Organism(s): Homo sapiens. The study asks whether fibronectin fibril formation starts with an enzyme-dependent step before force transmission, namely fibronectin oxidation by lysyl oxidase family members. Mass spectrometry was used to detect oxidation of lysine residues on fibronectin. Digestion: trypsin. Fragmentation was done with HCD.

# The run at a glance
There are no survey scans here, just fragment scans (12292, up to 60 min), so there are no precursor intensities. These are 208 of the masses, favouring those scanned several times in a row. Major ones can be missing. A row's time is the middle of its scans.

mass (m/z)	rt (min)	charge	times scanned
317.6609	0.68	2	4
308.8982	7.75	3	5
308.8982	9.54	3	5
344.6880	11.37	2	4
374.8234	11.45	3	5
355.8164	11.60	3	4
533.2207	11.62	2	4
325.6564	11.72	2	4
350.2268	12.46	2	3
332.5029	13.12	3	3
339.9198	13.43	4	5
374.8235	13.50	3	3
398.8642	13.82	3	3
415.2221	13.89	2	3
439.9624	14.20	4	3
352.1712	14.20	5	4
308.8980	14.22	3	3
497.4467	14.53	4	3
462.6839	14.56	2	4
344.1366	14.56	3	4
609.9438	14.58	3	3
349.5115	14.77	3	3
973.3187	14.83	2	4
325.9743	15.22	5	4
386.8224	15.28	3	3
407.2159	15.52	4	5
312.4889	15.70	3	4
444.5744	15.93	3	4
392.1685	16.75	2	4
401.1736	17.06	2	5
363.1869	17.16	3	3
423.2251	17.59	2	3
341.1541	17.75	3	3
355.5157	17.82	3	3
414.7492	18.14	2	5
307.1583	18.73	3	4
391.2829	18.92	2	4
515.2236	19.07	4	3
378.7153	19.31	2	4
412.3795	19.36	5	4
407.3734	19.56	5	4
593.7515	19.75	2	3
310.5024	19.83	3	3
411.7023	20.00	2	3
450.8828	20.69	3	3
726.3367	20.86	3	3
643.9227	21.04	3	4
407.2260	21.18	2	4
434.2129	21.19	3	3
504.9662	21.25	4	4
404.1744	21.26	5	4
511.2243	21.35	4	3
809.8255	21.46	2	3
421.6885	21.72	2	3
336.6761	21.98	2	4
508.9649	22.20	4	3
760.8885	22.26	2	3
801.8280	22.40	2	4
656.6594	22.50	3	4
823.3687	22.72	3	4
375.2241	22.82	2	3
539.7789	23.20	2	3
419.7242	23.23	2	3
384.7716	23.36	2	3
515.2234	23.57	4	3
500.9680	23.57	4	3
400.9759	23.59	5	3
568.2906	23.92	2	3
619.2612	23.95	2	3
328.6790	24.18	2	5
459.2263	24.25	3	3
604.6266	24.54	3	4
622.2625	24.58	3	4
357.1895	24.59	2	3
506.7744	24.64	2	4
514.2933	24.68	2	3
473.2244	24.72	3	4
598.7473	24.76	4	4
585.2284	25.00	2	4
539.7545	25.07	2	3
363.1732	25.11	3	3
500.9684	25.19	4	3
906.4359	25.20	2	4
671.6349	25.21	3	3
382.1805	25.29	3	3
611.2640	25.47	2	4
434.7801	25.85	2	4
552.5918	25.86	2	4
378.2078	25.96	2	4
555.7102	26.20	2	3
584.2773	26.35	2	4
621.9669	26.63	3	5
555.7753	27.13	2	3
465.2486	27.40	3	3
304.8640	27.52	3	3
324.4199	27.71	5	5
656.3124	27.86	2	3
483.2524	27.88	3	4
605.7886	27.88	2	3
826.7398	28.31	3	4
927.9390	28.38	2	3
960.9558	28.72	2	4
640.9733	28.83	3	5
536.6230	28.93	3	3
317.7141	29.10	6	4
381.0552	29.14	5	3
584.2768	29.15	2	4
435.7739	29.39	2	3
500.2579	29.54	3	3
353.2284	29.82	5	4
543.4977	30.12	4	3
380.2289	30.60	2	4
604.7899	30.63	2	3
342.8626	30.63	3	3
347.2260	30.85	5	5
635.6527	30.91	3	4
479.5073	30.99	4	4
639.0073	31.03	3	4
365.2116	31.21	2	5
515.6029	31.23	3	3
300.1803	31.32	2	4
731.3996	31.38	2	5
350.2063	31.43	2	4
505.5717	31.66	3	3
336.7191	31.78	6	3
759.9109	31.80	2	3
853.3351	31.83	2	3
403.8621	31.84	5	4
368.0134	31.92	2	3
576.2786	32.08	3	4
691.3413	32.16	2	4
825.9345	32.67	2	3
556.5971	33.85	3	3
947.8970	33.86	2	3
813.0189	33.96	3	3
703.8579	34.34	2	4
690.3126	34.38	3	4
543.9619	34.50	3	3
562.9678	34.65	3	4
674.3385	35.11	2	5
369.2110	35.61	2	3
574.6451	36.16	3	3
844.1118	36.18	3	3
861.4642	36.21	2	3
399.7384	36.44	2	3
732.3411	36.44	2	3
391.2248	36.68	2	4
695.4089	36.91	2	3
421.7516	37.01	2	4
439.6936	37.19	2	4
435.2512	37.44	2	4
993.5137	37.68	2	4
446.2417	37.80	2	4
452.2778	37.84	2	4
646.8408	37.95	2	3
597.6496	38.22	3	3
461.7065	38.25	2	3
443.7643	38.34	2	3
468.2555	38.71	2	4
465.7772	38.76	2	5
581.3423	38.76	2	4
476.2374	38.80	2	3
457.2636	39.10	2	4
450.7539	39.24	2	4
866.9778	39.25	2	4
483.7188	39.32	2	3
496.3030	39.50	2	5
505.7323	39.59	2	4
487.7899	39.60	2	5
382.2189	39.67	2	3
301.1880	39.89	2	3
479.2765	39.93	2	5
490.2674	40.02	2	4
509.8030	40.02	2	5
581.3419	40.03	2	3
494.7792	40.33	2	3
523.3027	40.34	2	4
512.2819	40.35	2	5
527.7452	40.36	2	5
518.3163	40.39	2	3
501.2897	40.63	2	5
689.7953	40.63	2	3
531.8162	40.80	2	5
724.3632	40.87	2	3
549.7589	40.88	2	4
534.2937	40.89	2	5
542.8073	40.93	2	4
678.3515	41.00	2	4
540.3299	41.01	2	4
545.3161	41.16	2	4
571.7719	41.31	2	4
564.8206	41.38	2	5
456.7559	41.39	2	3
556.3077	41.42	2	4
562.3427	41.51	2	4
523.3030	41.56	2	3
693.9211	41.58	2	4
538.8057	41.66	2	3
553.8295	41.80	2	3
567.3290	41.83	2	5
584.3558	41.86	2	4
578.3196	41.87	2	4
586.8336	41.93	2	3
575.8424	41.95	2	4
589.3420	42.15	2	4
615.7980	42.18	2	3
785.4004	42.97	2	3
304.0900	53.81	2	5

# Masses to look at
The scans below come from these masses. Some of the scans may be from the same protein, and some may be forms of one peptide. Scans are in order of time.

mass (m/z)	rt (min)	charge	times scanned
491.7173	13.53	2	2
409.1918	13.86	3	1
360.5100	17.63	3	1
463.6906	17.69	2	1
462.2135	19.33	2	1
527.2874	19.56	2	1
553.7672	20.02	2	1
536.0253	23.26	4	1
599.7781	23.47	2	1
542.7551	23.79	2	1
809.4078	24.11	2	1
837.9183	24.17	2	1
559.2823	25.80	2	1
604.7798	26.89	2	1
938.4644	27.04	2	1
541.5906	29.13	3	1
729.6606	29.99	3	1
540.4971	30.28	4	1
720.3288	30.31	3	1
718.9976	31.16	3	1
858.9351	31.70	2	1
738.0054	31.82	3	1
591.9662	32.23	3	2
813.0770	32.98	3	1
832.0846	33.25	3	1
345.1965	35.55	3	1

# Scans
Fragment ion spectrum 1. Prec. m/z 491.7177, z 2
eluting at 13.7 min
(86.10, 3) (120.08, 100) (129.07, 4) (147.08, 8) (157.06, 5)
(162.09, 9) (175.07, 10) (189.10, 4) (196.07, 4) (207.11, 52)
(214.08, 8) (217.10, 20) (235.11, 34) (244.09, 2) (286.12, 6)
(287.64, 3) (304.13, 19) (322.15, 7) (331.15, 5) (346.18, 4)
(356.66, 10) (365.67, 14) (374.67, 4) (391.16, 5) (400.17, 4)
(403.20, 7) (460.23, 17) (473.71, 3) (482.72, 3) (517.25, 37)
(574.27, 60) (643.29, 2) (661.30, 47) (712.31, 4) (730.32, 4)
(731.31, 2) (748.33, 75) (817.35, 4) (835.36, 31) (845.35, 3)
Matches:
1) FSSSGGGGGGGR, 99%
Source protein: Keratin, type I cytoskeletal 9 (KRT9, P35527) (or a close relative)
Ions assigned:
(86.10, 3)[n/a] (120.08, 100)[immonium F] (129.07, 4)[n/a] (147.08, 8)[int SS-CO] (157.06, 5)[int SS-H2O]
(162.09, 9)[n/a] (175.07, 10)[int SS] (189.10, 4)[n/a] (196.07, 4)[n/a] (207.11, 52)[a2]
(214.08, 8)[n/a] (217.10, 20)[b2-H2O] (235.11, 34)[b2] (244.09, 2)[n/a] (286.12, 6)[n/a]
(287.64, 3)[y8++] (304.13, 19)[b3-H2O] (322.15, 7)[y9-H2O++] (331.15, 5)[y9++] (346.18, 4)[y4]
(356.66, 10)[n/a] (365.67, 14)[y10-H2O++] (374.67, 4)[y10++] (391.16, 5)[b4-H2O] (400.17, 4)[n/a]
(403.20, 7)[y5] (460.23, 17)[y6] (473.71, 3)[n/a] (482.72, 3)[precursor-H2O++] (517.25, 37)[y7]
(574.27, 60)[y8] (643.29, 2)[y9-H2O] (661.30, 47)[y9] (712.31, 4)[n/a] (730.32, 4)[y10-H2O]
(731.31, 2)[y10-NH3] (748.33, 75)[y10] (817.35, 4)[y11-H2O] (835.36, 31)[y11] (845.35, 3)[n/a]

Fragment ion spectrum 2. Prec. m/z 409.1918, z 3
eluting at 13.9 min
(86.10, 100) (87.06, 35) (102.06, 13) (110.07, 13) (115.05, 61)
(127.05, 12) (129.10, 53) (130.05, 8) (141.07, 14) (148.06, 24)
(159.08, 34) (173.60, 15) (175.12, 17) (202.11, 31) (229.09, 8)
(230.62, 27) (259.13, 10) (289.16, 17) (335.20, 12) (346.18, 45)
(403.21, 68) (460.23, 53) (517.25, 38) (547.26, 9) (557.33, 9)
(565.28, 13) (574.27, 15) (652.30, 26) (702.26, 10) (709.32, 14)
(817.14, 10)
Compared with scan 1, the neutral mass is about 243.13 Da heavier. The peaks in common include scan 1's y4, y5, y6, y7 and y8.
Matches:
1) SRFSSSGGGGGGGR, 99%
Source protein: Keratin, type I cytoskeletal 9 (KRT9, P35527) (or a close relative)
Ions assigned:
(86.10, 100)[n/a] (87.06, 35)[int GG-CO] (102.06, 13)[n/a] (110.07, 13)[n/a] (115.05, 61)[int GG]
(127.05, 12)[n/a] (129.10, 53)[n/a] (130.05, 8)[n/a] (141.07, 14)[n/a] (148.06, 24)[n/a]
(159.08, 34)[n/a] (173.60, 15)[y4++] (175.12, 17)[y1] (202.11, 31)[y5++] (229.09, 8)[int GGGG]
(230.62, 27)[y6++] (259.13, 10)[y7++] (289.16, 17)[y3] (335.20, 12)[n/a] (346.18, 45)[y4]
(403.21, 68)[y5] (460.23, 53)[y6] (517.25, 38)[y7] (547.26, 9)[b5-H2O] (557.33, 9)[n/a]
(565.28, 13)[b5] (574.27, 15)[y8] (652.30, 26)[b6] (702.26, 10)[n/a] (709.32, 14)[b7]
(817.14, 10)[n/a]

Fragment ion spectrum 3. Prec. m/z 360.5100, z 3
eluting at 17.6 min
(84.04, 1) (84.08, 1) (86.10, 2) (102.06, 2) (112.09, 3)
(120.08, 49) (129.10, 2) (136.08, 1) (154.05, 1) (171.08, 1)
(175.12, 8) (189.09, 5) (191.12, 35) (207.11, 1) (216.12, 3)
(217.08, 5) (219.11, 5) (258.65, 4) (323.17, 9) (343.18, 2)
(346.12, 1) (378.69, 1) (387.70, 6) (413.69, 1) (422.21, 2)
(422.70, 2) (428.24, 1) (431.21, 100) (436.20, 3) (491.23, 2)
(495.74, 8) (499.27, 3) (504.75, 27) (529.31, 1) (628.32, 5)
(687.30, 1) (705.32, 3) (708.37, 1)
Matches:
1) AFSEEANRR, 99%
Source protein: Lysyl oxidase homolog 3 (LOXL3, P58215)
Ions assigned:
(84.04, 1)[immonium E-H2O] (84.08, 1)[n/a] (86.10, 2)[n/a] (102.06, 2)[immonium E] (112.09, 3)[immonium R-NH3]
(120.08, 49)[immonium F] (129.10, 2)[n/a] (136.08, 1)[n/a] (154.05, 1)[n/a] (171.08, 1)[n/a]
(175.12, 8)[y1] (189.09, 5)[int SE-CO] (191.12, 35)[a2] (207.11, 1)[n/a] (216.12, 3)[n/a]
(217.08, 5)[int SE] (219.11, 5)[b2] (258.65, 4)[y4++] (323.17, 9)[y5++] (343.18, 2)[n/a]
(346.12, 1)[int SEE] (378.69, 1)[y6-H2O++] (387.70, 6)[y6++] (413.69, 1)[n/a] (422.21, 2)[y7-H2O++]
(422.70, 2)[y7-NH3++] (428.24, 1)[y3-NH3] (431.21, 100)[y7++] (436.20, 3)[n/a] (491.23, 2)[n/a]
(495.74, 8)[y8-H2O++] (499.27, 3)[y4-NH3] (504.75, 27)[y8++] (529.31, 1)[n/a] (628.32, 5)[y5-NH3]
(687.30, 1)[n/a] (705.32, 3)[n/a] (708.37, 1)[n/a]

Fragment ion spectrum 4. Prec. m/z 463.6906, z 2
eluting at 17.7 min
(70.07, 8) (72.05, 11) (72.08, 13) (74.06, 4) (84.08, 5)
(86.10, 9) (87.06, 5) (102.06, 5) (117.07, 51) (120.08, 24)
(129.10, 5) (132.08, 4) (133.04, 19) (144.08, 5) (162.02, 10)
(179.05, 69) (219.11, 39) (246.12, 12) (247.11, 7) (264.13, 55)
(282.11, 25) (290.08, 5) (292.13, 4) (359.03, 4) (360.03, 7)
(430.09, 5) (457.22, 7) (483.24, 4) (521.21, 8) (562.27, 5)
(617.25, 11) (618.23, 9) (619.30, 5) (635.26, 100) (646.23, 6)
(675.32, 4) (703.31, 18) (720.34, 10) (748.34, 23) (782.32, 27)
Matches:
1) (cam)-SFNRGEC(cam), 80%
Source protein: Immunoglobulin kappa constant (IGKC, P01834) (or a close relative), if the peptide is right
Ions assigned:
(70.07, 8)[n/a] (72.05, 11)[n/a] (72.08, 13)[n/a] (74.06, 4)[n/a] (84.08, 5)[n/a]
(86.10, 9)[n/a] (87.06, 5)[immonium N] (102.06, 5)[immonium E] (117.07, 51)[a1] (120.08, 24)[immonium F]
(129.10, 5)[n/a] (132.08, 4)[n/a] (133.04, 19)[immonium C(cam)] (144.08, 5)[n/a] (162.02, 10)[n/a]
(179.05, 69)[y1] (219.11, 39)[n/a] (246.12, 12)[n/a] (247.11, 7)[n/a] (264.13, 55)[a2]
(282.11, 25)[n/a] (290.08, 5)[y2-H2O] (292.13, 4)[b2] (359.03, 4)[n/a] (360.03, 7)[n/a]
(430.09, 5)[n/a] (457.22, 7)[int NRGE] (483.24, 4)[n/a] (521.21, 8)[y4] (562.27, 5)[b4]
(617.25, 11)[y5-H2O] (618.23, 9)[y5-NH3] (619.30, 5)[b5] (635.26, 100)[y5] (646.23, 6)[n/a]
(675.32, 4)[n/a] (703.31, 18)[n/a] (720.34, 10)[a6] (748.34, 23)[b6] (782.32, 27)[y6]

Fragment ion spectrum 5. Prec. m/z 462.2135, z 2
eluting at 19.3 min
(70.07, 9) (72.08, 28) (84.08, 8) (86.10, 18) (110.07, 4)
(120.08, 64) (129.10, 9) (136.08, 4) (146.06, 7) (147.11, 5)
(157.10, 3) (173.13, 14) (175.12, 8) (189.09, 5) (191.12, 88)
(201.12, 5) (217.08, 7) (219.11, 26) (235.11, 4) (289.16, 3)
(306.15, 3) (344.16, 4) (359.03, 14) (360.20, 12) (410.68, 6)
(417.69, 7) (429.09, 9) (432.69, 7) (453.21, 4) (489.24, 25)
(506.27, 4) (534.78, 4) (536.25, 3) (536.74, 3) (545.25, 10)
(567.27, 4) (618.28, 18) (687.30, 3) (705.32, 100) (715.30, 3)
Matches:
1) AFSEEANR, 99%
Source protein: Lysyl oxidase homolog 3 (LOXL3, P58215)
Ions assigned:
(70.07, 9)[n/a] (72.08, 28)[n/a] (84.08, 8)[n/a] (86.10, 18)[n/a] (110.07, 4)[n/a]
(120.08, 64)[immonium F] (129.10, 9)[n/a] (136.08, 4)[n/a] (146.06, 7)[n/a] (147.11, 5)[n/a]
(157.10, 3)[n/a] (173.13, 14)[n/a] (175.12, 8)[y1] (189.09, 5)[int SE-CO] (191.12, 88)[a2]
(201.12, 5)[n/a] (217.08, 7)[int SE] (219.11, 26)[b2] (235.11, 4)[int FS] (289.16, 3)[y2]
(306.15, 3)[b3] (344.16, 4)[y6-H2O++] (359.03, 14)[n/a] (360.20, 12)[y3] (410.68, 6)[n/a]
(417.69, 7)[y7-H2O++] (429.09, 9)[n/a] (432.69, 7)[n/a] (453.21, 4)[precursor-H2O++] (489.24, 25)[y4]
(506.27, 4)[n/a] (534.78, 4)[n/a] (536.25, 3)[n/a] (536.74, 3)[n/a] (545.25, 10)[n/a]
(567.27, 4)[n/a] (618.28, 18)[y5] (687.30, 3)[y6-H2O] (705.32, 100)[y6] (715.30, 3)[n/a]

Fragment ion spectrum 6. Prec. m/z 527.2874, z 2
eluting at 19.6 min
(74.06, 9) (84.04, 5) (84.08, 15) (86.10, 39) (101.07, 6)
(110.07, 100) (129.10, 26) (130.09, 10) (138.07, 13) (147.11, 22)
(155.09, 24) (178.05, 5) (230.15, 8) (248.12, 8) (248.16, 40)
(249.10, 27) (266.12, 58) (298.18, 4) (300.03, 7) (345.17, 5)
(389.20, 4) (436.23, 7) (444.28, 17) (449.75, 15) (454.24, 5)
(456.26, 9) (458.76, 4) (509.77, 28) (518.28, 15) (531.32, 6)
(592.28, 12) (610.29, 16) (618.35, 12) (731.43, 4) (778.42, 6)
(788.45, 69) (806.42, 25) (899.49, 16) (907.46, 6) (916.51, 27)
Matches:
1) HQGLSSPVTK, 99%
Source protein: Immunoglobulin kappa constant (IGKC, P01834) (or a close relative)
Ions assigned:
(74.06, 9)[immonium T] (84.04, 5)[immonium Q-NH3] (84.08, 15)[immonium K-NH3] (86.10, 39)[immonium L/I] (101.07, 6)[immonium Q]
(110.07, 100)[immonium H] (129.10, 26)[y1-H2O] (130.09, 10)[y1-NH3] (138.07, 13)[n/a] (147.11, 22)[y1]
(155.09, 24)[n/a] (178.05, 5)[n/a] (230.15, 8)[y2-H2O] (248.12, 8)[b2-H2O] (248.16, 40)[y2]
(249.10, 27)[b2-NH3] (266.12, 58)[b2] (298.18, 4)[int PVT] (300.03, 7)[n/a] (345.17, 5)[b7-H2O++]
(389.20, 4)[n/a] (436.23, 7)[b4] (444.28, 17)[y4] (449.75, 15)[y9-H2O++] (454.24, 5)[b9++]
(456.26, 9)[n/a] (458.76, 4)[y9++] (509.77, 28)[n/a] (518.28, 15)[precursor-H2O++] (531.32, 6)[y5]
(592.28, 12)[b6-H2O] (610.29, 16)[b6] (618.35, 12)[y6] (731.43, 4)[y7] (778.42, 6)[a8]
(788.45, 69)[y8] (806.42, 25)[b8] (899.49, 16)[y9-NH3] (907.46, 6)[b9] (916.51, 27)[y9]

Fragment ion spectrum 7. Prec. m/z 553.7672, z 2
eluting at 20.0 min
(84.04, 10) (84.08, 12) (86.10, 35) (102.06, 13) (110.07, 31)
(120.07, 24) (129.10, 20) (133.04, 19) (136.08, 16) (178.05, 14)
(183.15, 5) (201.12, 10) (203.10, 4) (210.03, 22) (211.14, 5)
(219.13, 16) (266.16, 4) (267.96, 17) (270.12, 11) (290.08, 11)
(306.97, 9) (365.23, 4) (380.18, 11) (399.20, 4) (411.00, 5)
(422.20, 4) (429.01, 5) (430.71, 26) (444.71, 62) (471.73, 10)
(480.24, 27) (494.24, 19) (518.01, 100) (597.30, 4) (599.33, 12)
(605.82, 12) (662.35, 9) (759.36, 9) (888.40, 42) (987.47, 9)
Matches:
1) HKVYAC(cam)EVT, 99%
Source protein: Immunoglobulin kappa constant (IGKC, P01834) (or a close relative)
Ions assigned:
(84.04, 10)[immonium E-H2O] (84.08, 12)[immonium K-NH3] (86.10, 35)[n/a] (102.06, 13)[y1-H2O] (110.07, 31)[immonium H]
(120.07, 24)[y1] (129.10, 20)[n/a] (133.04, 19)[immonium C(cam)] (136.08, 16)[immonium Y] (178.05, 14)[n/a]
(183.15, 5)[n/a] (201.12, 10)[y2-H2O] (203.10, 4)[n/a] (210.03, 22)[n/a] (211.14, 5)[n/a]
(219.13, 16)[y2] (266.16, 4)[b2] (267.96, 17)[n/a] (270.12, 11)[n/a] (290.08, 11)[int C(cam)E]
(306.97, 9)[n/a] (365.23, 4)[b3] (380.18, 11)[b6++] (399.20, 4)[n/a] (411.00, 5)[n/a]
(422.20, 4)[n/a] (429.01, 5)[n/a] (430.71, 26)[n/a] (444.71, 62)[b7++] (471.73, 10)[n/a]
(480.24, 27)[n/a] (494.24, 19)[b8++] (518.01, 100)[n/a] (597.30, 4)[n/a] (599.33, 12)[b5]
(605.82, 12)[n/a] (662.35, 9)[n/a] (759.36, 9)[b6] (888.40, 42)[b7] (987.47, 9)[b8]

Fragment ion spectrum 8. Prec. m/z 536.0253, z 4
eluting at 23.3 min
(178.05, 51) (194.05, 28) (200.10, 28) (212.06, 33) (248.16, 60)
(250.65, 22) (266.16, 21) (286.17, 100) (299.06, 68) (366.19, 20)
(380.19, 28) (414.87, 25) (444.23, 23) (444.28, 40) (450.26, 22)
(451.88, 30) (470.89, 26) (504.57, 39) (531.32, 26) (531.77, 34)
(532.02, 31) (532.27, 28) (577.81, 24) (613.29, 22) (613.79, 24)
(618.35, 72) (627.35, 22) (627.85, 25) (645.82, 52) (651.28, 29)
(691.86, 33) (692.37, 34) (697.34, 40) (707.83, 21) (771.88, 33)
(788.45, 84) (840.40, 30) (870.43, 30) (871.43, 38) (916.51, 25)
Against scan 6, this peptide measures about 1087.51 Da heavier. Shared peaks include that scan's y2, y4, y5, y6, y8 and y9.
Matches:
1) HKVYAC(cam)EVTHQGLSSPVTK, 99%
Source protein: Immunoglobulin kappa constant (IGKC, P01834) (or a close relative)
Ions assigned:
(178.05, 51)[n/a] (194.05, 28)[n/a] (200.10, 28)[n/a] (212.06, 33)[n/a] (248.16, 60)[y2]
(250.65, 22)[n/a] (266.16, 21)[b2] (286.17, 100)[n/a] (299.06, 68)[n/a] (366.19, 20)[n/a]
(380.19, 28)[b6++] (414.87, 25)[n/a] (444.23, 23)[n/a] (444.28, 40)[y4] (450.26, 22)[n/a]
(451.88, 30)[b11+++] (470.89, 26)[b12+++] (504.57, 39)[n/a] (531.32, 26)[y5] (531.77, 34)[precursor-NH3++++]
(532.02, 31)[precursor-NH3++++ 13C] (532.27, 28)[n/a] (577.81, 24)[y11++] (613.29, 22)[b10++] (613.79, 24)[b10++ 13C]
(618.35, 72)[y6] (627.35, 22)[y12++] (627.85, 25)[y12++ 13C] (645.82, 52)[n/a] (651.28, 29)[n/a]
(691.86, 33)[y13++] (692.37, 34)[y13++ 13C] (697.34, 40)[n/a] (707.83, 21)[n/a] (771.88, 33)[y14++]
(788.45, 84)[y8] (840.40, 30)[b15-H2O++] (870.43, 30)[n/a] (871.43, 38)[n/a] (916.51, 25)[y9]

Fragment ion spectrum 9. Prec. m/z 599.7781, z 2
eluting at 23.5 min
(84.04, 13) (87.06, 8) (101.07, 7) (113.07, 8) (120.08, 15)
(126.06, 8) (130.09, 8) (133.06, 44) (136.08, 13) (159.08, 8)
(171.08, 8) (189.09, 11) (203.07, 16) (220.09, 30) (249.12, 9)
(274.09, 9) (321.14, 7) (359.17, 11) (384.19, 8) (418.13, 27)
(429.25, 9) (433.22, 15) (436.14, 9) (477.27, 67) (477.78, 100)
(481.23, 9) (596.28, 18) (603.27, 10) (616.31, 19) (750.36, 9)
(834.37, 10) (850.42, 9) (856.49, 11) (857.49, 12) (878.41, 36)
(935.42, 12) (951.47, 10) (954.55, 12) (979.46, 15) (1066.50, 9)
Matches:
1) FERYPGQTSN, 99%
Source protein: Lysyl oxidase homolog 3 (LOXL3, P58215)
Ions assigned:
(84.04, 13)[immonium E-H2O] (87.06, 8)[immonium N] (101.07, 7)[immonium Q] (113.07, 8)[n/a] (120.08, 15)[immonium F]
(126.06, 8)[n/a] (130.09, 8)[n/a] (133.06, 44)[y1] (136.08, 13)[immonium Y] (159.08, 8)[n/a]
(171.08, 8)[n/a] (189.09, 11)[n/a] (203.07, 16)[y2-NH3] (220.09, 30)[y2] (249.12, 9)[a2]
(274.09, 9)[n/a] (321.14, 7)[y3] (359.17, 11)[n/a] (384.19, 8)[n/a] (418.13, 27)[n/a]
(429.25, 9)[n/a] (433.22, 15)[b3] (436.14, 9)[n/a] (477.27, 67)[n/a] (477.78, 100)[n/a]
(481.23, 9)[b8-H2O++] (596.28, 18)[b4] (603.27, 10)[y6] (616.31, 19)[n/a] (750.36, 9)[b6]
(834.37, 10)[n/a] (850.42, 9)[a7] (856.49, 11)[n/a] (857.49, 12)[n/a] (878.41, 36)[b7]
(935.42, 12)[n/a] (951.47, 10)[a8] (954.55, 12)[n/a] (979.46, 15)[b8] (1066.50, 9)[b9]

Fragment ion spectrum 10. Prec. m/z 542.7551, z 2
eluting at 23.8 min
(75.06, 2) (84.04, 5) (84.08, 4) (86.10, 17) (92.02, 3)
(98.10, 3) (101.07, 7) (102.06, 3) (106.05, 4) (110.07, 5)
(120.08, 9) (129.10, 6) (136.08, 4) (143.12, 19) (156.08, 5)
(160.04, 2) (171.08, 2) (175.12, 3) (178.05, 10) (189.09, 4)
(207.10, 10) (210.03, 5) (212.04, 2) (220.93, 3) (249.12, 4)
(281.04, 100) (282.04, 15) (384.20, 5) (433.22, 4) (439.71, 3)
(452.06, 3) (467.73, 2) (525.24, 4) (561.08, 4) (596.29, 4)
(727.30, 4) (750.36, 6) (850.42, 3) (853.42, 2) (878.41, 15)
Relative to scan 9, this peptide measures about 114.05 Da lighter. The peaks in common include scan 9's b3, b4, b6 and b7. Moved by the same mass: scan 9's y2 to 106.05 (y1 here), y3 to 207.10 (y2 here).
Matches:
1) FERYPGQTS, 99%
Source protein: Lysyl oxidase homolog 3 (LOXL3, P58215)
Ions assigned:
(75.06, 2)[n/a] (84.04, 5)[immonium E-H2O] (84.08, 4)[n/a] (86.10, 17)[n/a] (92.02, 3)[n/a]
(98.10, 3)[n/a] (101.07, 7)[immonium Q] (102.06, 3)[immonium E] (106.05, 4)[y1] (110.07, 5)[n/a]
(120.08, 9)[immonium F] (129.10, 6)[n/a] (136.08, 4)[immonium Y] (143.12, 19)[n/a] (156.08, 5)[n/a]
(160.04, 2)[n/a] (171.08, 2)[n/a] (175.12, 3)[n/a] (178.05, 10)[n/a] (189.09, 4)[y2-H2O]
(207.10, 10)[y2] (210.03, 5)[n/a] (212.04, 2)[n/a] (220.93, 3)[n/a] (249.12, 4)[a2]
(281.04, 100)[n/a] (282.04, 15)[n/a] (384.20, 5)[n/a] (433.22, 4)[b3] (439.71, 3)[b7++]
(452.06, 3)[n/a] (467.73, 2)[n/a] (525.24, 4)[n/a] (561.08, 4)[n/a] (596.29, 4)[b4]
(727.30, 4)[n/a] (750.36, 6)[b6] (850.42, 3)[a7] (853.42, 2)[n/a] (878.41, 15)[b7]

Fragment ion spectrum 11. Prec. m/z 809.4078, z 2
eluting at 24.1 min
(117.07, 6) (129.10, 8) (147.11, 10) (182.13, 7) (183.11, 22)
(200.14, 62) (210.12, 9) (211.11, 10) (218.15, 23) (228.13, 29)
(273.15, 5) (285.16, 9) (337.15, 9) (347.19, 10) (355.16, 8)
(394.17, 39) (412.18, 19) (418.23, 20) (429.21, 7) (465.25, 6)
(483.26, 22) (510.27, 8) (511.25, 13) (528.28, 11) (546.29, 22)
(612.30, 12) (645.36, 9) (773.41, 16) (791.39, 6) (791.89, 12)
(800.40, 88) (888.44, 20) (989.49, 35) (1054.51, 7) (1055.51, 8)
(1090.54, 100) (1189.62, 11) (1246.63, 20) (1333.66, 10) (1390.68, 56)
Matches:
1) QVGSGVTTDQVQAEAK, 99%
Source protein: Immunoglobulin heavy constant mu (IGHM, P01871) (or a close relative)
Ions assigned:
(117.07, 6)[n/a] (129.10, 8)[y1-H2O] (147.11, 10)[y1] (182.13, 7)[n/a] (183.11, 22)[n/a]
(200.14, 62)[a2] (210.12, 9)[b2-H2O] (211.11, 10)[b2-NH3] (218.15, 23)[y2] (228.13, 29)[b2]
(273.15, 5)[n/a] (285.16, 9)[b3] (337.15, 9)[n/a] (347.19, 10)[y3] (355.16, 8)[b4-NH3]
(394.17, 39)[n/a] (412.18, 19)[b5-NH3] (418.23, 20)[y4] (429.21, 7)[b5] (465.25, 6)[n/a]
(483.26, 22)[n/a] (510.27, 8)[b6-H2O] (511.25, 13)[b6-NH3] (528.28, 11)[b6] (546.29, 22)[y5]
(612.30, 12)[b7-NH3] (645.36, 9)[y6] (773.41, 16)[y7] (791.39, 6)[n/a] (791.89, 12)[n/a]
(800.40, 88)[precursor-H2O++] (888.44, 20)[y8] (989.49, 35)[y9] (1054.51, 7)[b11-H2O] (1055.51, 8)[b11-H2O 13C]
(1090.54, 100)[y10] (1189.62, 11)[y11] (1246.63, 20)[y12] (1333.66, 10)[y13] (1390.68, 56)[y14]

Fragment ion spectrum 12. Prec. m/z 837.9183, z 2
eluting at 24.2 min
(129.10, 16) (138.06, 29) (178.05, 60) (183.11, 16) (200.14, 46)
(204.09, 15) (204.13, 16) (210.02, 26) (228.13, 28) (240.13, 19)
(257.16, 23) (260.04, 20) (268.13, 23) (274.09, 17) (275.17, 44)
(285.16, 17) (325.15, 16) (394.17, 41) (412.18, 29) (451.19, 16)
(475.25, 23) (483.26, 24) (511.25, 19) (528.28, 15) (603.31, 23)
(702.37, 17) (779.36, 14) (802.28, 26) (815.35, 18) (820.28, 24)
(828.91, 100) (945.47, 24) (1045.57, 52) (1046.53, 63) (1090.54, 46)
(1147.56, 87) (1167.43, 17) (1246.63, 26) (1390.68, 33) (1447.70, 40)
Matches: no reliable match

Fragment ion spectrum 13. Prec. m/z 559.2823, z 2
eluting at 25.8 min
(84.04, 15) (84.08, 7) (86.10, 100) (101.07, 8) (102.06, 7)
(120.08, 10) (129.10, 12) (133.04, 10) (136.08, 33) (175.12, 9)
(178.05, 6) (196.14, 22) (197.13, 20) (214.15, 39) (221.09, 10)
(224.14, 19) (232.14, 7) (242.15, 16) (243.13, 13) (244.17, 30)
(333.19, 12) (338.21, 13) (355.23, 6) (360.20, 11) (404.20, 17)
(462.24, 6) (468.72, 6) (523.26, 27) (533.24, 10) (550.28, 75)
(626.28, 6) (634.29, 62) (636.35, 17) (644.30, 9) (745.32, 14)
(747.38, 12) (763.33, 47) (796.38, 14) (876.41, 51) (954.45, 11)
Matches:
1) QLLEGE(cam)ESR, 20%
2) QLLEGEE(cam)SR, 20%
Localization is not certain.
Source protein: Keratin, type II cytoskeletal 1b (KRT77, Q7Z794) (or a close relative), if the peptide is right
Ions assigned for the first candidate:
(84.04, 15)[immonium E-H2O] (84.08, 7)[n/a] (86.10, 100)[immonium L/I] (101.07, 8)[a1] (102.06, 7)[immonium E]
(120.08, 10)[n/a] (129.10, 12)[n/a] (133.04, 10)[n/a] (136.08, 33)[n/a] (175.12, 9)[y1]
(178.05, 6)[n/a] (196.14, 22)[n/a] (197.13, 20)[n/a] (214.15, 39)[a2] (221.09, 10)[n/a]
(224.14, 19)[b2-H2O] (232.14, 7)[n/a] (242.15, 16)[b2] (243.13, 13)[int LE] (244.17, 30)[n/a]
(333.19, 12)[n/a] (338.21, 13)[b3-NH3] (355.23, 6)[b3] (360.20, 11)[n/a] (404.20, 17)[n/a]
(462.24, 6)[n/a] (468.72, 6)[n/a] (523.26, 27)[n/a] (533.24, 10)[n/a] (550.28, 75)[precursor-H2O++]
(626.28, 6)[n/a] (634.29, 62)[y5] (636.35, 17)[n/a] (644.30, 9)[n/a] (745.32, 14)[y6-H2O]
(747.38, 12)[n/a] (763.33, 47)[y6] (796.38, 14)[n/a] (876.41, 51)[y7] (954.45, 11)[n/a]

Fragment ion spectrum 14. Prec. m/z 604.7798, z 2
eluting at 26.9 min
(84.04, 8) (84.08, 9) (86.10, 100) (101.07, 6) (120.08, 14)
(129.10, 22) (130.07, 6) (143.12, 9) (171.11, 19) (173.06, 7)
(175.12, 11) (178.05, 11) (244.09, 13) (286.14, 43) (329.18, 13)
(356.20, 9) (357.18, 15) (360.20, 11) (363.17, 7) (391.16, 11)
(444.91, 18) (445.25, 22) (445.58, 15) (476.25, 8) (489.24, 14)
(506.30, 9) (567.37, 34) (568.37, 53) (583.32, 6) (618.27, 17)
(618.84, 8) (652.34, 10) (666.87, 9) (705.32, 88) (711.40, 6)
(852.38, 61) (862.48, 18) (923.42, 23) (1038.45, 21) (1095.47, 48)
Relative to scan 5, this peptide measures about 285.13 Da heavier. Recurring here: that scan's y1, y3, y4 and y6.
Matches:
1) IGDAFSEEANR, 99%
Source protein: Lysyl oxidase homolog 3 (LOXL3, P58215)
Ions assigned:
(84.04, 8)[immonium E-H2O] (84.08, 9)[n/a] (86.10, 100)[immonium L/I] (101.07, 6)[n/a] (120.08, 14)[immonium F]
(129.10, 22)[n/a] (130.07, 6)[n/a] (143.12, 9)[a2] (171.11, 19)[b2] (173.06, 7)[int GD]
(175.12, 11)[y1] (178.05, 11)[n/a] (244.09, 13)[int GDA] (286.14, 43)[b3] (329.18, 13)[a4]
(356.20, 9)[n/a] (357.18, 15)[b4] (360.20, 11)[y3] (363.17, 7)[n/a] (391.16, 11)[int GDAF]
(444.91, 18)[n/a] (445.25, 22)[n/a] (445.58, 15)[n/a] (476.25, 8)[n/a] (489.24, 14)[y4]
(506.30, 9)[n/a] (567.37, 34)[n/a] (568.37, 53)[n/a] (583.32, 6)[n/a] (618.27, 17)[n/a]
(618.84, 8)[n/a] (652.34, 10)[n/a] (666.87, 9)[n/a] (705.32, 88)[y6] (711.40, 6)[n/a]
(852.38, 61)[y7] (862.48, 18)[n/a] (923.42, 23)[y8] (1038.45, 21)[y9] (1095.47, 48)[y10]

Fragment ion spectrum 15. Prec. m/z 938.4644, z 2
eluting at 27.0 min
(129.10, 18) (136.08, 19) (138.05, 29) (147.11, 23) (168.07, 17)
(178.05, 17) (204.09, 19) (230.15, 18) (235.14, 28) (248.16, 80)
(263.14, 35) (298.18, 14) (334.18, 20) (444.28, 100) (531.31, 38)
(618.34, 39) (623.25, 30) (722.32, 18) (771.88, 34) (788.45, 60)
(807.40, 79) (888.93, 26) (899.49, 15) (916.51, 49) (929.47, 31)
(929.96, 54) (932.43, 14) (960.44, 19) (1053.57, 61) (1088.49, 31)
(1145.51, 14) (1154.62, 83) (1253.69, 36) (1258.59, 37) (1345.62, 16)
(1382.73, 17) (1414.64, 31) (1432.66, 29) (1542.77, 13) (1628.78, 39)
Against scan 8, the neutral mass is about 265.16 Da lighter. Recurring here: scan 8's y2, y4, y5, y6, y8, y9 and y14++.
Matches:
1) VYAC(cam)EVTHQGLSSPVTK, 99%
Source protein: Immunoglobulin kappa constant (IGKC, P01834) (or a close relative)
Ions assigned:
(129.10, 18)[y1-H2O] (136.08, 19)[immonium Y] (138.05, 29)[n/a] (147.11, 23)[y1] (168.07, 17)[n/a]
(178.05, 17)[n/a] (204.09, 19)[n/a] (230.15, 18)[y2-H2O] (235.14, 28)[a2] (248.16, 80)[y2]
(263.14, 35)[b2] (298.18, 14)[int PVT] (334.18, 20)[b3] (444.28, 100)[y4] (531.31, 38)[y5]
(618.34, 39)[y6] (623.25, 30)[b5] (722.32, 18)[b6] (771.88, 34)[y14++] (788.45, 60)[y8]
(807.40, 79)[y15++] (888.93, 26)[y16++] (899.49, 15)[y9-NH3] (916.51, 49)[y9] (929.47, 31)[precursor-H2O++]
(929.96, 54)[precursor-NH3++] (932.43, 14)[a8] (960.44, 19)[b8] (1053.57, 61)[y10] (1088.49, 31)[b9]
(1145.51, 14)[b10] (1154.62, 83)[y11] (1253.69, 36)[y12] (1258.59, 37)[b11] (1345.62, 16)[b12]
(1382.73, 17)[y13] (1414.64, 31)[b13-H2O] (1432.66, 29)[b13] (1542.77, 13)[y14] (1628.78, 39)[b15]

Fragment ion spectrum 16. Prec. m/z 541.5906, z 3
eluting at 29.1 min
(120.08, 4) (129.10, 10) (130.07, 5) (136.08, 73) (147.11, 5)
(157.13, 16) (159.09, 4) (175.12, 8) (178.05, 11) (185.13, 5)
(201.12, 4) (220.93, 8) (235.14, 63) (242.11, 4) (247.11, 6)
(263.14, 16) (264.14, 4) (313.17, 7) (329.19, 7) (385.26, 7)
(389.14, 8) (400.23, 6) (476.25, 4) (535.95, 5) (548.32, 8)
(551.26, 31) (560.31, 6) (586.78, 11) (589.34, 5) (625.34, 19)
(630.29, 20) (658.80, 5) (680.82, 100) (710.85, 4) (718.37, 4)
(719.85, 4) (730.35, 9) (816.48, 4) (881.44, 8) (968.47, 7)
Matches:
1) YVTSAPMPEPQAPGR with a sodium ion in place of a proton (+21.982 Da) (unlocalised), 90%
Source protein: Immunoglobulin heavy constant mu (IGHM, P01871) (or a close relative)
Ions assigned:
(120.08, 4)[n/a] (129.10, 10)[n/a] (130.07, 5)[n/a] (136.08, 73)[immonium Y] (147.11, 5)[n/a]
(157.13, 16)[n/a] (159.09, 4)[n/a] (175.12, 8)[y1] (178.05, 11)[n/a] (185.13, 5)[n/a]
(201.12, 4)[int VT] (220.93, 8)[n/a] (235.14, 63)[a2] (242.11, 4)[n/a] (247.11, 6)[n/a]
(263.14, 16)[b2] (264.14, 4)[n/a] (313.17, 7)[y6++] (329.19, 7)[y3] (385.26, 7)[n/a]
(389.14, 8)[n/a] (400.23, 6)[y4] (476.25, 4)[n/a] (535.95, 5)[n/a] (548.32, 8)[n/a]
(551.26, 31)[y10++] (560.31, 6)[n/a] (586.78, 11)[y11++] (589.34, 5)[n/a] (625.34, 19)[y6]
(630.29, 20)[y12++] (658.80, 5)[n/a] (680.82, 100)[y13++] (710.85, 4)[n/a] (718.37, 4)[n/a]
(719.85, 4)[n/a] (730.35, 9)[y14++] (816.48, 4)[n/a] (881.44, 8)[n/a] (968.47, 7)[n/a]

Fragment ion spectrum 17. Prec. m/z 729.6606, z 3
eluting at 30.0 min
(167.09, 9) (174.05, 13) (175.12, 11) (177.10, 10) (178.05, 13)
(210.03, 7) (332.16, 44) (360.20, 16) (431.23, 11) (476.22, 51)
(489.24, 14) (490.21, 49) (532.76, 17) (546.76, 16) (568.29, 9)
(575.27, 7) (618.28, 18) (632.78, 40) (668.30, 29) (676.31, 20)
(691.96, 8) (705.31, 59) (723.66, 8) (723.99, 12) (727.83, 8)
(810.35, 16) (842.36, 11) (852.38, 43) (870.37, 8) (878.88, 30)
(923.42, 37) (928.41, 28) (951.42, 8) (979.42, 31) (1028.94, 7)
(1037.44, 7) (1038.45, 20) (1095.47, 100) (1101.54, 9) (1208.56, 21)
Compared with scan 14, this peptide measures about 978.41 Da heavier. Recurring here: scan 14's y1, y3, y4, y6, y7, y8, y9 and y10.
Matches:
1) IW(diox)VHNC(cam)HIGDAFSEEANR, 90%
Source protein: Lysyl oxidase homolog 3 (LOXL3, P58215)
Ions assigned:
(167.09, 9)[n/a] (174.05, 13)[n/a] (175.12, 11)[y1] (177.10, 10)[n/a] (178.05, 13)[n/a]
(210.03, 7)[n/a] (332.16, 44)[b2] (360.20, 16)[y3] (431.23, 11)[b3] (476.22, 51)[n/a]
(489.24, 14)[y4] (490.21, 49)[b7++] (532.76, 17)[n/a] (546.76, 16)[b8++] (568.29, 9)[b4]
(575.27, 7)[b9++] (618.28, 18)[y5] (632.78, 40)[b10++] (668.30, 29)[b11++] (676.31, 20)[n/a]
(691.96, 8)[y17+++] (705.31, 59)[y6] (723.66, 8)[precursor-H2O+++] (723.99, 12)[precursor-NH3+++] (727.83, 8)[n/a]
(810.35, 16)[y14++] (842.36, 11)[b6] (852.38, 43)[y7] (870.37, 8)[y15-NH3++] (878.88, 30)[y15++]
(923.42, 37)[y8] (928.41, 28)[y16++] (951.42, 8)[a7] (979.42, 31)[b7] (1028.94, 7)[y17-NH3++]
(1037.44, 7)[y17++] (1038.45, 20)[y9] (1095.47, 100)[y10] (1101.54, 9)[n/a] (1208.56, 21)[y11]

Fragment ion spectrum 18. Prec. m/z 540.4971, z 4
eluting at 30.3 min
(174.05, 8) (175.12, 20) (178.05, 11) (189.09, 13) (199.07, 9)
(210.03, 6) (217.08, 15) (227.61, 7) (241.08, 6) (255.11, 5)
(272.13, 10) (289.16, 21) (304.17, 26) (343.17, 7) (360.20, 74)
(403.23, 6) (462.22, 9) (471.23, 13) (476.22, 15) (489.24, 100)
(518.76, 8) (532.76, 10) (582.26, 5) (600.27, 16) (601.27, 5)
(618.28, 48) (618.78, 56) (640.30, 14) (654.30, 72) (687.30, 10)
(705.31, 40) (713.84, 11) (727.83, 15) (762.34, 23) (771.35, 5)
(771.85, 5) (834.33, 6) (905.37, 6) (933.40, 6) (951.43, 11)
Compared with scan 17, this peptide measures about 28.00 Da lighter. Recurring here: scan 17's y1, y3, y4, y5 and y6. Shifted by that mass, divided by the ion's charge: that scan's b2 to 304.17, b3 to 403.23, b7 to 951.43, b7++ to 476.22, b8++ to 532.76.
Matches:
1) IW(kyn)VHNC(cam)HIGDAFSEEANR, 85%
Source protein: Lysyl oxidase homolog 3 (LOXL3, P58215)
Ions assigned:
(174.05, 8)[n/a] (175.12, 20)[y1] (178.05, 11)[n/a] (189.09, 13)[int SE-CO] (199.07, 9)[int SE-H2O]
(210.03, 6)[n/a] (217.08, 15)[int SE] (227.61, 7)[n/a] (241.08, 6)[n/a] (255.11, 5)[n/a]
(272.13, 10)[y2-NH3] (289.16, 21)[y2] (304.17, 26)[b2] (343.17, 7)[y3-NH3] (360.20, 74)[y3]
(403.23, 6)[b3] (462.22, 9)[y8++] (471.23, 13)[y4-H2O] (476.22, 15)[b7++] (489.24, 100)[y4]
(518.76, 8)[n/a] (532.76, 10)[b8++] (582.26, 5)[n/a] (600.27, 16)[y5-H2O] (601.27, 5)[n/a]
(618.28, 48)[y5] (618.78, 56)[b10++] (640.30, 14)[n/a] (654.30, 72)[b11++] (687.30, 10)[y6-H2O]
(705.31, 40)[y6] (713.84, 11)[n/a] (727.83, 15)[b12++] (762.34, 23)[b13-H2O++] (771.35, 5)[b13++]
(771.85, 5)[b13++ 13C] (834.33, 6)[n/a] (905.37, 6)[n/a] (933.40, 6)[n/a] (951.43, 11)[b7]

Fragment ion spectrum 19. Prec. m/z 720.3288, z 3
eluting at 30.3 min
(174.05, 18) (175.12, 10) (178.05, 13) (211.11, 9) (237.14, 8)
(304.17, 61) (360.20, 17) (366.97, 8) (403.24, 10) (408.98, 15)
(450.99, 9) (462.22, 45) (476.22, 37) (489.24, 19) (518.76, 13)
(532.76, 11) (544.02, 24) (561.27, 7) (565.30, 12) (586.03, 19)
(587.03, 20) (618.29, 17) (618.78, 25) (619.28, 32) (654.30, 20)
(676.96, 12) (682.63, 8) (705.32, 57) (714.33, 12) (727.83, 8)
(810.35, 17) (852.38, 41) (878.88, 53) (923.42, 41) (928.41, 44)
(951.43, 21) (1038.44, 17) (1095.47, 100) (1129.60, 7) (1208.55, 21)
The same neutral mass as scan 18, in a different charge state and at about the same time. The peaks in common include that scan's b11++, b12++, y1, y3, y4, y5, y6 and y8++.
Matches:
1) IW(kyn)VHNC(cam)HIGDAFSEEANR, 90%
Source protein: Lysyl oxidase homolog 3 (LOXL3, P58215)
Ions assigned:
(174.05, 18)[n/a] (175.12, 10)[y1] (178.05, 13)[n/a] (211.11, 9)[n/a] (237.14, 8)[int VH]
(304.17, 61)[b2] (360.20, 17)[y3] (366.97, 8)[n/a] (403.24, 10)[b3] (408.98, 15)[n/a]
(450.99, 9)[n/a] (462.22, 45)[y8++] (476.22, 37)[b7++] (489.24, 19)[y4] (518.76, 13)[n/a]
(532.76, 11)[b8++] (544.02, 24)[n/a] (561.27, 7)[b9++] (565.30, 12)[n/a] (586.03, 19)[n/a]
(587.03, 20)[n/a] (618.29, 17)[y5] (618.78, 25)[b10++] (619.28, 32)[y16+++] (654.30, 20)[b11++]
(676.96, 12)[n/a] (682.63, 8)[y17+++] (705.32, 57)[y6] (714.33, 12)[precursor-H2O+++] (727.83, 8)[b12++]
(810.35, 17)[y14++] (852.38, 41)[y7] (878.88, 53)[y15++] (923.42, 41)[y8] (928.41, 44)[y16++]
(951.43, 21)[b7] (1038.44, 17)[y9] (1095.47, 100)[y10] (1129.60, 7)[n/a] (1208.55, 21)[y11]

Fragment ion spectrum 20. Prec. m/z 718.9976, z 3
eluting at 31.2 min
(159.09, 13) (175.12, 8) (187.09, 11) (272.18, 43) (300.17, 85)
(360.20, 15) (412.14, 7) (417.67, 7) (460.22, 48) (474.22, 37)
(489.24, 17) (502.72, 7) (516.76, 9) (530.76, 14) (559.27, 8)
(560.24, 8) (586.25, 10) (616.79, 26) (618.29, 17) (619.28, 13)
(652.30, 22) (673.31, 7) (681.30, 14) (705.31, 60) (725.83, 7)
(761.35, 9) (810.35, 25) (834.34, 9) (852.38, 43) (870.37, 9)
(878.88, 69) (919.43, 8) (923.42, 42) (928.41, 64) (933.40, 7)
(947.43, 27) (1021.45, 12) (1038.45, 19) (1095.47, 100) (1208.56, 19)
Against scan 18, the neutral mass is about 3.99 Da lighter. Shared peaks include scan 18's y1, y3, y4, y5 and y6. Shifted by that mass, divided by the ion's charge: scan 18's b2 to 300.17, b7 to 947.43, b7++ to 474.22, b8++ to 530.76, b10++ to 616.79.
Matches:
1) IWVHNC(cam)HIGDAFSEEANR, 99%
Source protein: Lysyl oxidase homolog 3 (LOXL3, P58215)
Ions assigned:
(159.09, 13)[immonium W] (175.12, 8)[y1] (187.09, 11)[n/a] (272.18, 43)[a2] (300.17, 85)[b2]
(360.20, 15)[y3] (412.14, 7)[int HNC(cam)] (417.67, 7)[n/a] (460.22, 48)[n/a] (474.22, 37)[b7++]
(489.24, 17)[y4] (502.72, 7)[n/a] (516.76, 9)[n/a] (530.76, 14)[b8++] (559.27, 8)[b9++]
(560.24, 8)[n/a] (586.25, 10)[y15+++] (616.79, 26)[b10++] (618.29, 17)[y5] (619.28, 13)[y16+++]
(652.30, 22)[b11++] (673.31, 7)[y12++] (681.30, 14)[y17+++] (705.31, 60)[y6] (725.83, 7)[n/a]
(761.35, 9)[n/a] (810.35, 25)[y14++] (834.34, 9)[n/a] (852.38, 43)[y7] (870.37, 9)[n/a]
(878.88, 69)[y15++] (919.43, 8)[n/a] (923.42, 42)[y8] (928.41, 64)[y16++] (933.40, 7)[n/a]
(947.43, 27)[b7] (1021.45, 12)[y17++] (1038.45, 19)[y9] (1095.47, 100)[y10] (1208.56, 19)[y11]

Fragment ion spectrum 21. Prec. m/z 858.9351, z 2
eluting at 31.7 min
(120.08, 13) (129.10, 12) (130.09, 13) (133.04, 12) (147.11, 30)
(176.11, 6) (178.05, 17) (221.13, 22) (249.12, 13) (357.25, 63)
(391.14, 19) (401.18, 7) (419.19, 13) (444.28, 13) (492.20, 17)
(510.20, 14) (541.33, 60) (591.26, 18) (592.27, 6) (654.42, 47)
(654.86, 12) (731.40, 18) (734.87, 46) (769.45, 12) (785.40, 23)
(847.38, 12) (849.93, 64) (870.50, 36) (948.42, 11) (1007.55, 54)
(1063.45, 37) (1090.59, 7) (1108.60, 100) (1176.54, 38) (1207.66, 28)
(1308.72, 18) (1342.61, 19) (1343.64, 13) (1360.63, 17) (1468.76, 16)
Matches:
1) FTC(cam)TVTHTDLPSPLK, 99%
Source protein: Immunoglobulin heavy constant mu (IGHM, P01871) (or a close relative)
Ions assigned:
(120.08, 13)[immonium F] (129.10, 12)[y1-H2O] (130.09, 13)[y1-NH3] (133.04, 12)[immonium C(cam)] (147.11, 30)[y1]
(176.11, 6)[n/a] (178.05, 17)[n/a] (221.13, 22)[a2] (249.12, 13)[b2] (357.25, 63)[y3]
(391.14, 19)[b3-H2O] (401.18, 7)[n/a] (419.19, 13)[n/a] (444.28, 13)[y4] (492.20, 17)[b4-H2O]
(510.20, 14)[b4] (541.33, 60)[y5] (591.26, 18)[b5-H2O] (592.27, 6)[n/a] (654.42, 47)[y6]
(654.86, 12)[y12++] (731.40, 18)[n/a] (734.87, 46)[y13++] (769.45, 12)[y7] (785.40, 23)[y14++]
(847.38, 12)[b7] (849.93, 64)[precursor-H2O++] (870.50, 36)[y8] (948.42, 11)[b8] (1007.55, 54)[y9]
(1063.45, 37)[b9] (1090.59, 7)[y10-H2O] (1108.60, 100)[y10] (1176.54, 38)[b10] (1207.66, 28)[y11]
(1308.72, 18)[y12] (1342.61, 19)[b12-H2O] (1343.64, 13)[n/a] (1360.63, 17)[b12] (1468.76, 16)[y13]

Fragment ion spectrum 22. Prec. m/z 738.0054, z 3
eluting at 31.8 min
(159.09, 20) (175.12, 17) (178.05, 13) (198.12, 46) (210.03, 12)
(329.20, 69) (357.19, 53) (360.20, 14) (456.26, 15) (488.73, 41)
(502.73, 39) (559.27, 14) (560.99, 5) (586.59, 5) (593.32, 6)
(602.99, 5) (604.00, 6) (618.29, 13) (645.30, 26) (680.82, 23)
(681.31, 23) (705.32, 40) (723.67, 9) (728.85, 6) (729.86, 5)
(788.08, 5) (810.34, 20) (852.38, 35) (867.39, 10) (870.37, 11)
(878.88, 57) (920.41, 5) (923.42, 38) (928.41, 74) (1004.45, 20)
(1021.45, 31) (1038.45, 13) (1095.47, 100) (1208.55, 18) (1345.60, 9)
Compared with scan 20, the neutral mass is about 57.02 Da heavier. The peaks in common include scan 20's y8, y9, y10, y11, y14++, y15++, y16++ and y17++. Moved by the same mass, divided by the ion's charge: scan 20's b2 to 357.19, b7 to 1004.45, b7++ to 502.73, b8++ to 559.27, b10++ to 645.30.
Matches:
1) (cam)-IWVHNC(cam)HIGDAFSEEANR, 85%
Source protein: Lysyl oxidase homolog 3 (LOXL3, P58215)
Ions assigned:
(159.09, 20)[immonium W] (175.12, 17)[y1] (178.05, 13)[n/a] (198.12, 46)[n/a] (210.03, 12)[n/a]
(329.20, 69)[a2] (357.19, 53)[b2] (360.20, 14)[y3] (456.26, 15)[b3] (488.73, 41)[n/a]
(502.73, 39)[b7++] (559.27, 14)[b8++] (560.99, 5)[n/a] (586.59, 5)[n/a] (593.32, 6)[b4]
(602.99, 5)[n/a] (604.00, 6)[n/a] (618.29, 13)[y5] (645.30, 26)[b10++] (680.82, 23)[b11++]
(681.31, 23)[n/a] (705.32, 40)[y6] (723.67, 9)[n/a] (728.85, 6)[n/a] (729.86, 5)[n/a]
(788.08, 5)[n/a] (810.34, 20)[y14++] (852.38, 35)[y7] (867.39, 10)[b6] (870.37, 11)[n/a]
(878.88, 57)[y15++] (920.41, 5)[n/a] (923.42, 38)[y8] (928.41, 74)[y16++] (1004.45, 20)[b7]
(1021.45, 31)[y17++] (1038.45, 13)[y9] (1095.47, 100)[y10] (1208.55, 18)[y11] (1345.60, 9)[y12]

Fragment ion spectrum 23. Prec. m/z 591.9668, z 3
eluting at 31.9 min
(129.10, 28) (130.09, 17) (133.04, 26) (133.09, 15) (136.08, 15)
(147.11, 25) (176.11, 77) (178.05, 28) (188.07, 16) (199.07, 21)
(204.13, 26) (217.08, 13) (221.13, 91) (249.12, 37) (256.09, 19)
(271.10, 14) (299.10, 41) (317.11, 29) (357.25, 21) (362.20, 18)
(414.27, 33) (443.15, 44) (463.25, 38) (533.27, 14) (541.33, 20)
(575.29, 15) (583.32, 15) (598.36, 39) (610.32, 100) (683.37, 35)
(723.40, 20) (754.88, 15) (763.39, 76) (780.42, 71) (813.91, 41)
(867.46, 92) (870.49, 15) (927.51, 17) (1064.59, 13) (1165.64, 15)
Relative to scan 21, the neutral mass is about 57.02 Da heavier. The peaks in common include scan 21's b2, y1, y3, y5 and y8. Moved by the same mass, divided by the ion's charge: scan 21's y12++ to 683.37, y13++ to 763.39, y14++ to 813.91.
Matches:
1) FTC(cam)TVTH(cam)TDLPSPLK, 50%
2) FTC(cam)TVTHTD(cam)LPSPLK, 15%
Localization is not certain.
Source protein: Immunoglobulin heavy constant mu (IGHM, P01871) (or a close relative), if the peptide is right
Ions assigned for the first candidate:
(129.10, 28)[y1-H2O] (130.09, 17)[y1-NH3] (133.04, 26)[immonium C(cam)] (133.09, 15)[n/a] (136.08, 15)[n/a]
(147.11, 25)[y1] (176.11, 77)[n/a] (178.05, 28)[n/a] (188.07, 16)[n/a] (199.07, 21)[n/a]
(204.13, 26)[n/a] (217.08, 13)[n/a] (221.13, 91)[a2] (249.12, 37)[b2] (256.09, 19)[n/a]
(271.10, 14)[n/a] (299.10, 41)[n/a] (317.11, 29)[n/a] (357.25, 21)[y3] (362.20, 18)[n/a]
(414.27, 33)[n/a] (443.15, 44)[n/a] (463.25, 38)[n/a] (533.27, 14)[n/a] (541.33, 20)[y5]
(575.29, 15)[n/a] (583.32, 15)[n/a] (598.36, 39)[n/a] (610.32, 100)[n/a] (683.37, 35)[y12++]
(723.40, 20)[n/a] (754.88, 15)[y13-NH3++] (763.39, 76)[y13++] (780.42, 71)[n/a] (813.91, 41)[y14++]
(867.46, 92)[n/a] (870.49, 15)[y8] (927.51, 17)[n/a] (1064.59, 13)[n/a] (1165.64, 15)[n/a]

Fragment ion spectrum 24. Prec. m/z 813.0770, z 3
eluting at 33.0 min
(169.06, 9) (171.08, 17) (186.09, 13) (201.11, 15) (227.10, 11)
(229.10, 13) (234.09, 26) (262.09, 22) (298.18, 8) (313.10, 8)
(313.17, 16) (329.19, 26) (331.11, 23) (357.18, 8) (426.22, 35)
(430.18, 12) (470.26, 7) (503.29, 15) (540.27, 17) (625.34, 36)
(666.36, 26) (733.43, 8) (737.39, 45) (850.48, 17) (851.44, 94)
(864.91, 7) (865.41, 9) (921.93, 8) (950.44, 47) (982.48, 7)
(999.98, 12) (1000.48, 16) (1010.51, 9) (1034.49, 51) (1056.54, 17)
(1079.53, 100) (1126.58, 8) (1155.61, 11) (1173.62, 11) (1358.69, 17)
Against scan 16, the neutral mass is about 814.46 Da heavier. The peaks in common include scan 16's y3, y6 and y6++.
Matches:
1) GQPLSPEKYVTSAPMPEPQAPGR, 90%
Source protein: Immunoglobulin heavy constant mu (IGHM, P01871)
Ions assigned:
(169.06, 9)[b2-NH3] (171.08, 17)[n/a] (186.09, 13)[b2] (201.11, 15)[int PM-CO] (227.10, 11)[int PE]
(229.10, 13)[int PM] (234.09, 26)[n/a] (262.09, 22)[n/a] (298.18, 8)[int PLS] (313.10, 8)[n/a]
(313.17, 16)[y6++] (329.19, 26)[y3] (331.11, 23)[n/a] (357.18, 8)[int TSAP] (426.22, 35)[y8++]
(430.18, 12)[n/a] (470.26, 7)[n/a] (503.29, 15)[n/a] (540.27, 17)[y10++] (625.34, 36)[y6]
(666.36, 26)[n/a] (733.43, 8)[n/a] (737.39, 45)[n/a] (850.48, 17)[n/a] (851.44, 94)[y8]
(864.91, 7)[n/a] (865.41, 9)[n/a] (921.93, 8)[n/a] (950.44, 47)[n/a] (982.48, 7)[y9]
(999.98, 12)[n/a] (1000.48, 16)[n/a] (1010.51, 9)[n/a] (1034.49, 51)[n/a] (1056.54, 17)[n/a]
(1079.53, 100)[y10] (1126.58, 8)[y21++] (1155.61, 11)[n/a] (1173.62, 11)[n/a] (1358.69, 17)[b13]

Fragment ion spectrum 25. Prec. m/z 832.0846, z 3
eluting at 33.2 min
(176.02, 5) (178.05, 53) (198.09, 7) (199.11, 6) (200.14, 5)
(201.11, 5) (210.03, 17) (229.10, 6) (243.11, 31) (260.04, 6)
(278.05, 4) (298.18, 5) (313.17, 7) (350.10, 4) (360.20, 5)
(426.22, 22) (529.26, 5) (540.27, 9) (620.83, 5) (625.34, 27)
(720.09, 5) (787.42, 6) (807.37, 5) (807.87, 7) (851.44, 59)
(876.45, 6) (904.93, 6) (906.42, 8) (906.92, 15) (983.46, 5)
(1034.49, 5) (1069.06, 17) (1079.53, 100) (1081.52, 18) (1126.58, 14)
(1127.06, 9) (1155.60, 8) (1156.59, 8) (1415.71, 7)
Matches:
1) (cam)-GQPLSPEKYVTSAPMPEPQAPGR, 35%
Source protein: Immunoglobulin heavy constant mu (IGHM, P01871), if the peptide is right
Ions assigned:
(176.02, 5)[n/a] (178.05, 53)[n/a] (198.09, 7)[n/a] (199.11, 6)[n/a] (200.14, 5)[n/a]
(201.11, 5)[int PM-CO] (210.03, 17)[n/a] (229.10, 6)[int PM] (243.11, 31)[b2] (260.04, 6)[n/a]
(278.05, 4)[n/a] (298.18, 5)[int PLS] (313.17, 7)[y6++] (350.10, 4)[n/a] (360.20, 5)[n/a]
(426.22, 22)[y8++] (529.26, 5)[b9++] (540.27, 9)[b5] (620.83, 5)[n/a] (625.34, 27)[y6]
(720.09, 5)[n/a] (787.42, 6)[n/a] (807.37, 5)[n/a] (807.87, 7)[n/a] (851.44, 59)[y8]
(876.45, 6)[b8-H2O] (904.93, 6)[n/a] (906.42, 8)[n/a] (906.92, 15)[n/a] (983.46, 5)[n/a]
(1034.49, 5)[n/a] (1069.06, 17)[y20-H2O++] (1079.53, 100)[y10] (1081.52, 18)[n/a] (1126.58, 14)[y21++]
(1127.06, 9)[n/a] (1155.60, 8)[n/a] (1156.59, 8)[b10] (1415.71, 7)[b13]

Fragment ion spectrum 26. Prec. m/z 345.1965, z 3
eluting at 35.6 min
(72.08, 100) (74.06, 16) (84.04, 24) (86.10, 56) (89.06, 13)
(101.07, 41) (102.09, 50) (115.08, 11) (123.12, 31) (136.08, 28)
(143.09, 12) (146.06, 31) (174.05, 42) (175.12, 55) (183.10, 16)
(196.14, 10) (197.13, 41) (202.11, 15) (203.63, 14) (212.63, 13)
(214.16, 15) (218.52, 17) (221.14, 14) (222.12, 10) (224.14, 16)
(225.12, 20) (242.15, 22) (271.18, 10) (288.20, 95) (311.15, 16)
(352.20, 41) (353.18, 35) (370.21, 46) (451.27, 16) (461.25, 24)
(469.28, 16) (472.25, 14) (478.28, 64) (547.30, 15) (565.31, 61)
Matches:
1) QIQVSW(kyn)LR, 90%
Source protein: Immunoglobulin heavy constant mu (IGHM, P01871)
Ions assigned:
(72.08, 100)[immonium V] (74.06, 16)[n/a] (84.04, 24)[immonium Q-NH3] (86.10, 56)[immonium L/I] (89.06, 13)[n/a]
(101.07, 41)[a1] (102.09, 50)[n/a] (115.08, 11)[n/a] (123.12, 31)[n/a] (136.08, 28)[n/a]
(143.09, 12)[n/a] (146.06, 31)[n/a] (174.05, 42)[n/a] (175.12, 55)[y1] (183.10, 16)[n/a]
(196.14, 10)[n/a] (197.13, 41)[n/a] (202.11, 15)[n/a] (203.63, 14)[n/a] (212.63, 13)[n/a]
(214.16, 15)[a2] (218.52, 17)[n/a] (221.14, 14)[n/a] (222.12, 10)[n/a] (224.14, 16)[b2-H2O]
(225.12, 20)[b2-NH3] (242.15, 22)[b2] (271.18, 10)[y2-NH3] (288.20, 95)[y2] (311.15, 16)[n/a]
(352.20, 41)[b3-H2O] (353.18, 35)[b3-NH3] (370.21, 46)[b3] (451.27, 16)[b4-H2O] (461.25, 24)[y3-NH3]
(469.28, 16)[b4] (472.25, 14)[n/a] (478.28, 64)[y3] (547.30, 15)[y4-H2O] (565.31, 61)[y4]

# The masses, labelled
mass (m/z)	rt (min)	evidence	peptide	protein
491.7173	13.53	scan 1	FSSSGGGGGGGR	KRT9 (or a close relative)
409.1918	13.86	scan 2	SRFSSSGGGGGGGR	KRT9 (or a close relative)
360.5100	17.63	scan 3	AFSEEANRR	LOXL3
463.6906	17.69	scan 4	(cam)-SFNRGEC(cam) (uncertain)	IGKC (or a close relative), if the peptide is right
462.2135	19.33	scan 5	AFSEEANR	LOXL3
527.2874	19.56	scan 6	HQGLSSPVTK	IGKC (or a close relative)
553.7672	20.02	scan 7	HKVYAC(cam)EVT	IGKC (or a close relative)
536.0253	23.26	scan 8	HKVYAC(cam)EVTHQGLSSPVTK	IGKC (or a close relative)
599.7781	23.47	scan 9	FERYPGQTSN	LOXL3
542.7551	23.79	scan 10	FERYPGQTS	LOXL3
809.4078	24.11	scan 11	QVGSGVTTDQVQAEAK	IGHM (or a close relative)
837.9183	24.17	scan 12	unlabelled	-
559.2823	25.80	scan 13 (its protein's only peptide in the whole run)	QLLEGE(cam)ESR (only a guess)	KRT77 (or a close relative), if the peptide is right (rests on one peptide)
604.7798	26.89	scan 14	IGDAFSEEANR	LOXL3
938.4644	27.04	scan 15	VYAC(cam)EVTHQGLSSPVTK	IGKC (or a close relative)
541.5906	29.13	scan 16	YVTSAPMPEPQAPGR with a sodium ion in place of a proton (+21.982 Da); the site is not settled	IGHM (or a close relative)
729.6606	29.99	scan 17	IW(diox)VHNC(cam)HIGDAFSEEANR	LOXL3
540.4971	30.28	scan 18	IW(kyn)VHNC(cam)HIGDAFSEEANR	LOXL3
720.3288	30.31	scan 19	IW(kyn)VHNC(cam)HIGDAFSEEANR	LOXL3
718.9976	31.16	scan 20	IWVHNC(cam)HIGDAFSEEANR	LOXL3
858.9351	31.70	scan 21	FTC(cam)TVTHTDLPSPLK	IGHM (or a close relative)
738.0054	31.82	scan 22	(cam)-IWVHNC(cam)HIGDAFSEEANR	LOXL3
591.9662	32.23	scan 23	FTC(cam)TVTH(cam)TDLPSPLK (uncertain)	IGHM (or a close relative), if the peptide is right
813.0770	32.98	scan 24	GQPLSPEKYVTSAPMPEPQAPGR	IGHM
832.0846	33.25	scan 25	(cam)-GQPLSPEKYVTSAPMPEPQAPGR (only a guess)	IGHM, if the peptide is right
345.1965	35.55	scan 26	QIQVSW(kyn)LR	IGHM

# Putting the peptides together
- Scans 1 and 2: 2 peptides of Keratin, type I cytoskeletal 9 (KRT9, P35527). These scans cover residues 33-46 of its 623 residues.
- Scans 3, 5, 9, 10, 14, 17, 18, 19, 20 and 22: 6 peptides of Lysyl oxidase homolog 3 (LOXL3, P58215). These scans cover residues 722-750 of its 753 residues.
- Scans 6, 7, 8 and 15: 4 peptides of Immunoglobulin kappa constant (IGKC, P01834). These scans cover residues 82-100 of its 107 residues. Each could also come from a close relative. Scan 4 may belong here too.
- Scans 11, 16, 21, 24 and 26: 5 peptides of Immunoglobulin heavy constant mu (IGHM, P01871). These scans cover residues 143-150, 154-169, 301-315 and 369-391 of its 474 residues. 3 of the peptides could also come from a close relative. Scans 23 and 25 may belong here too.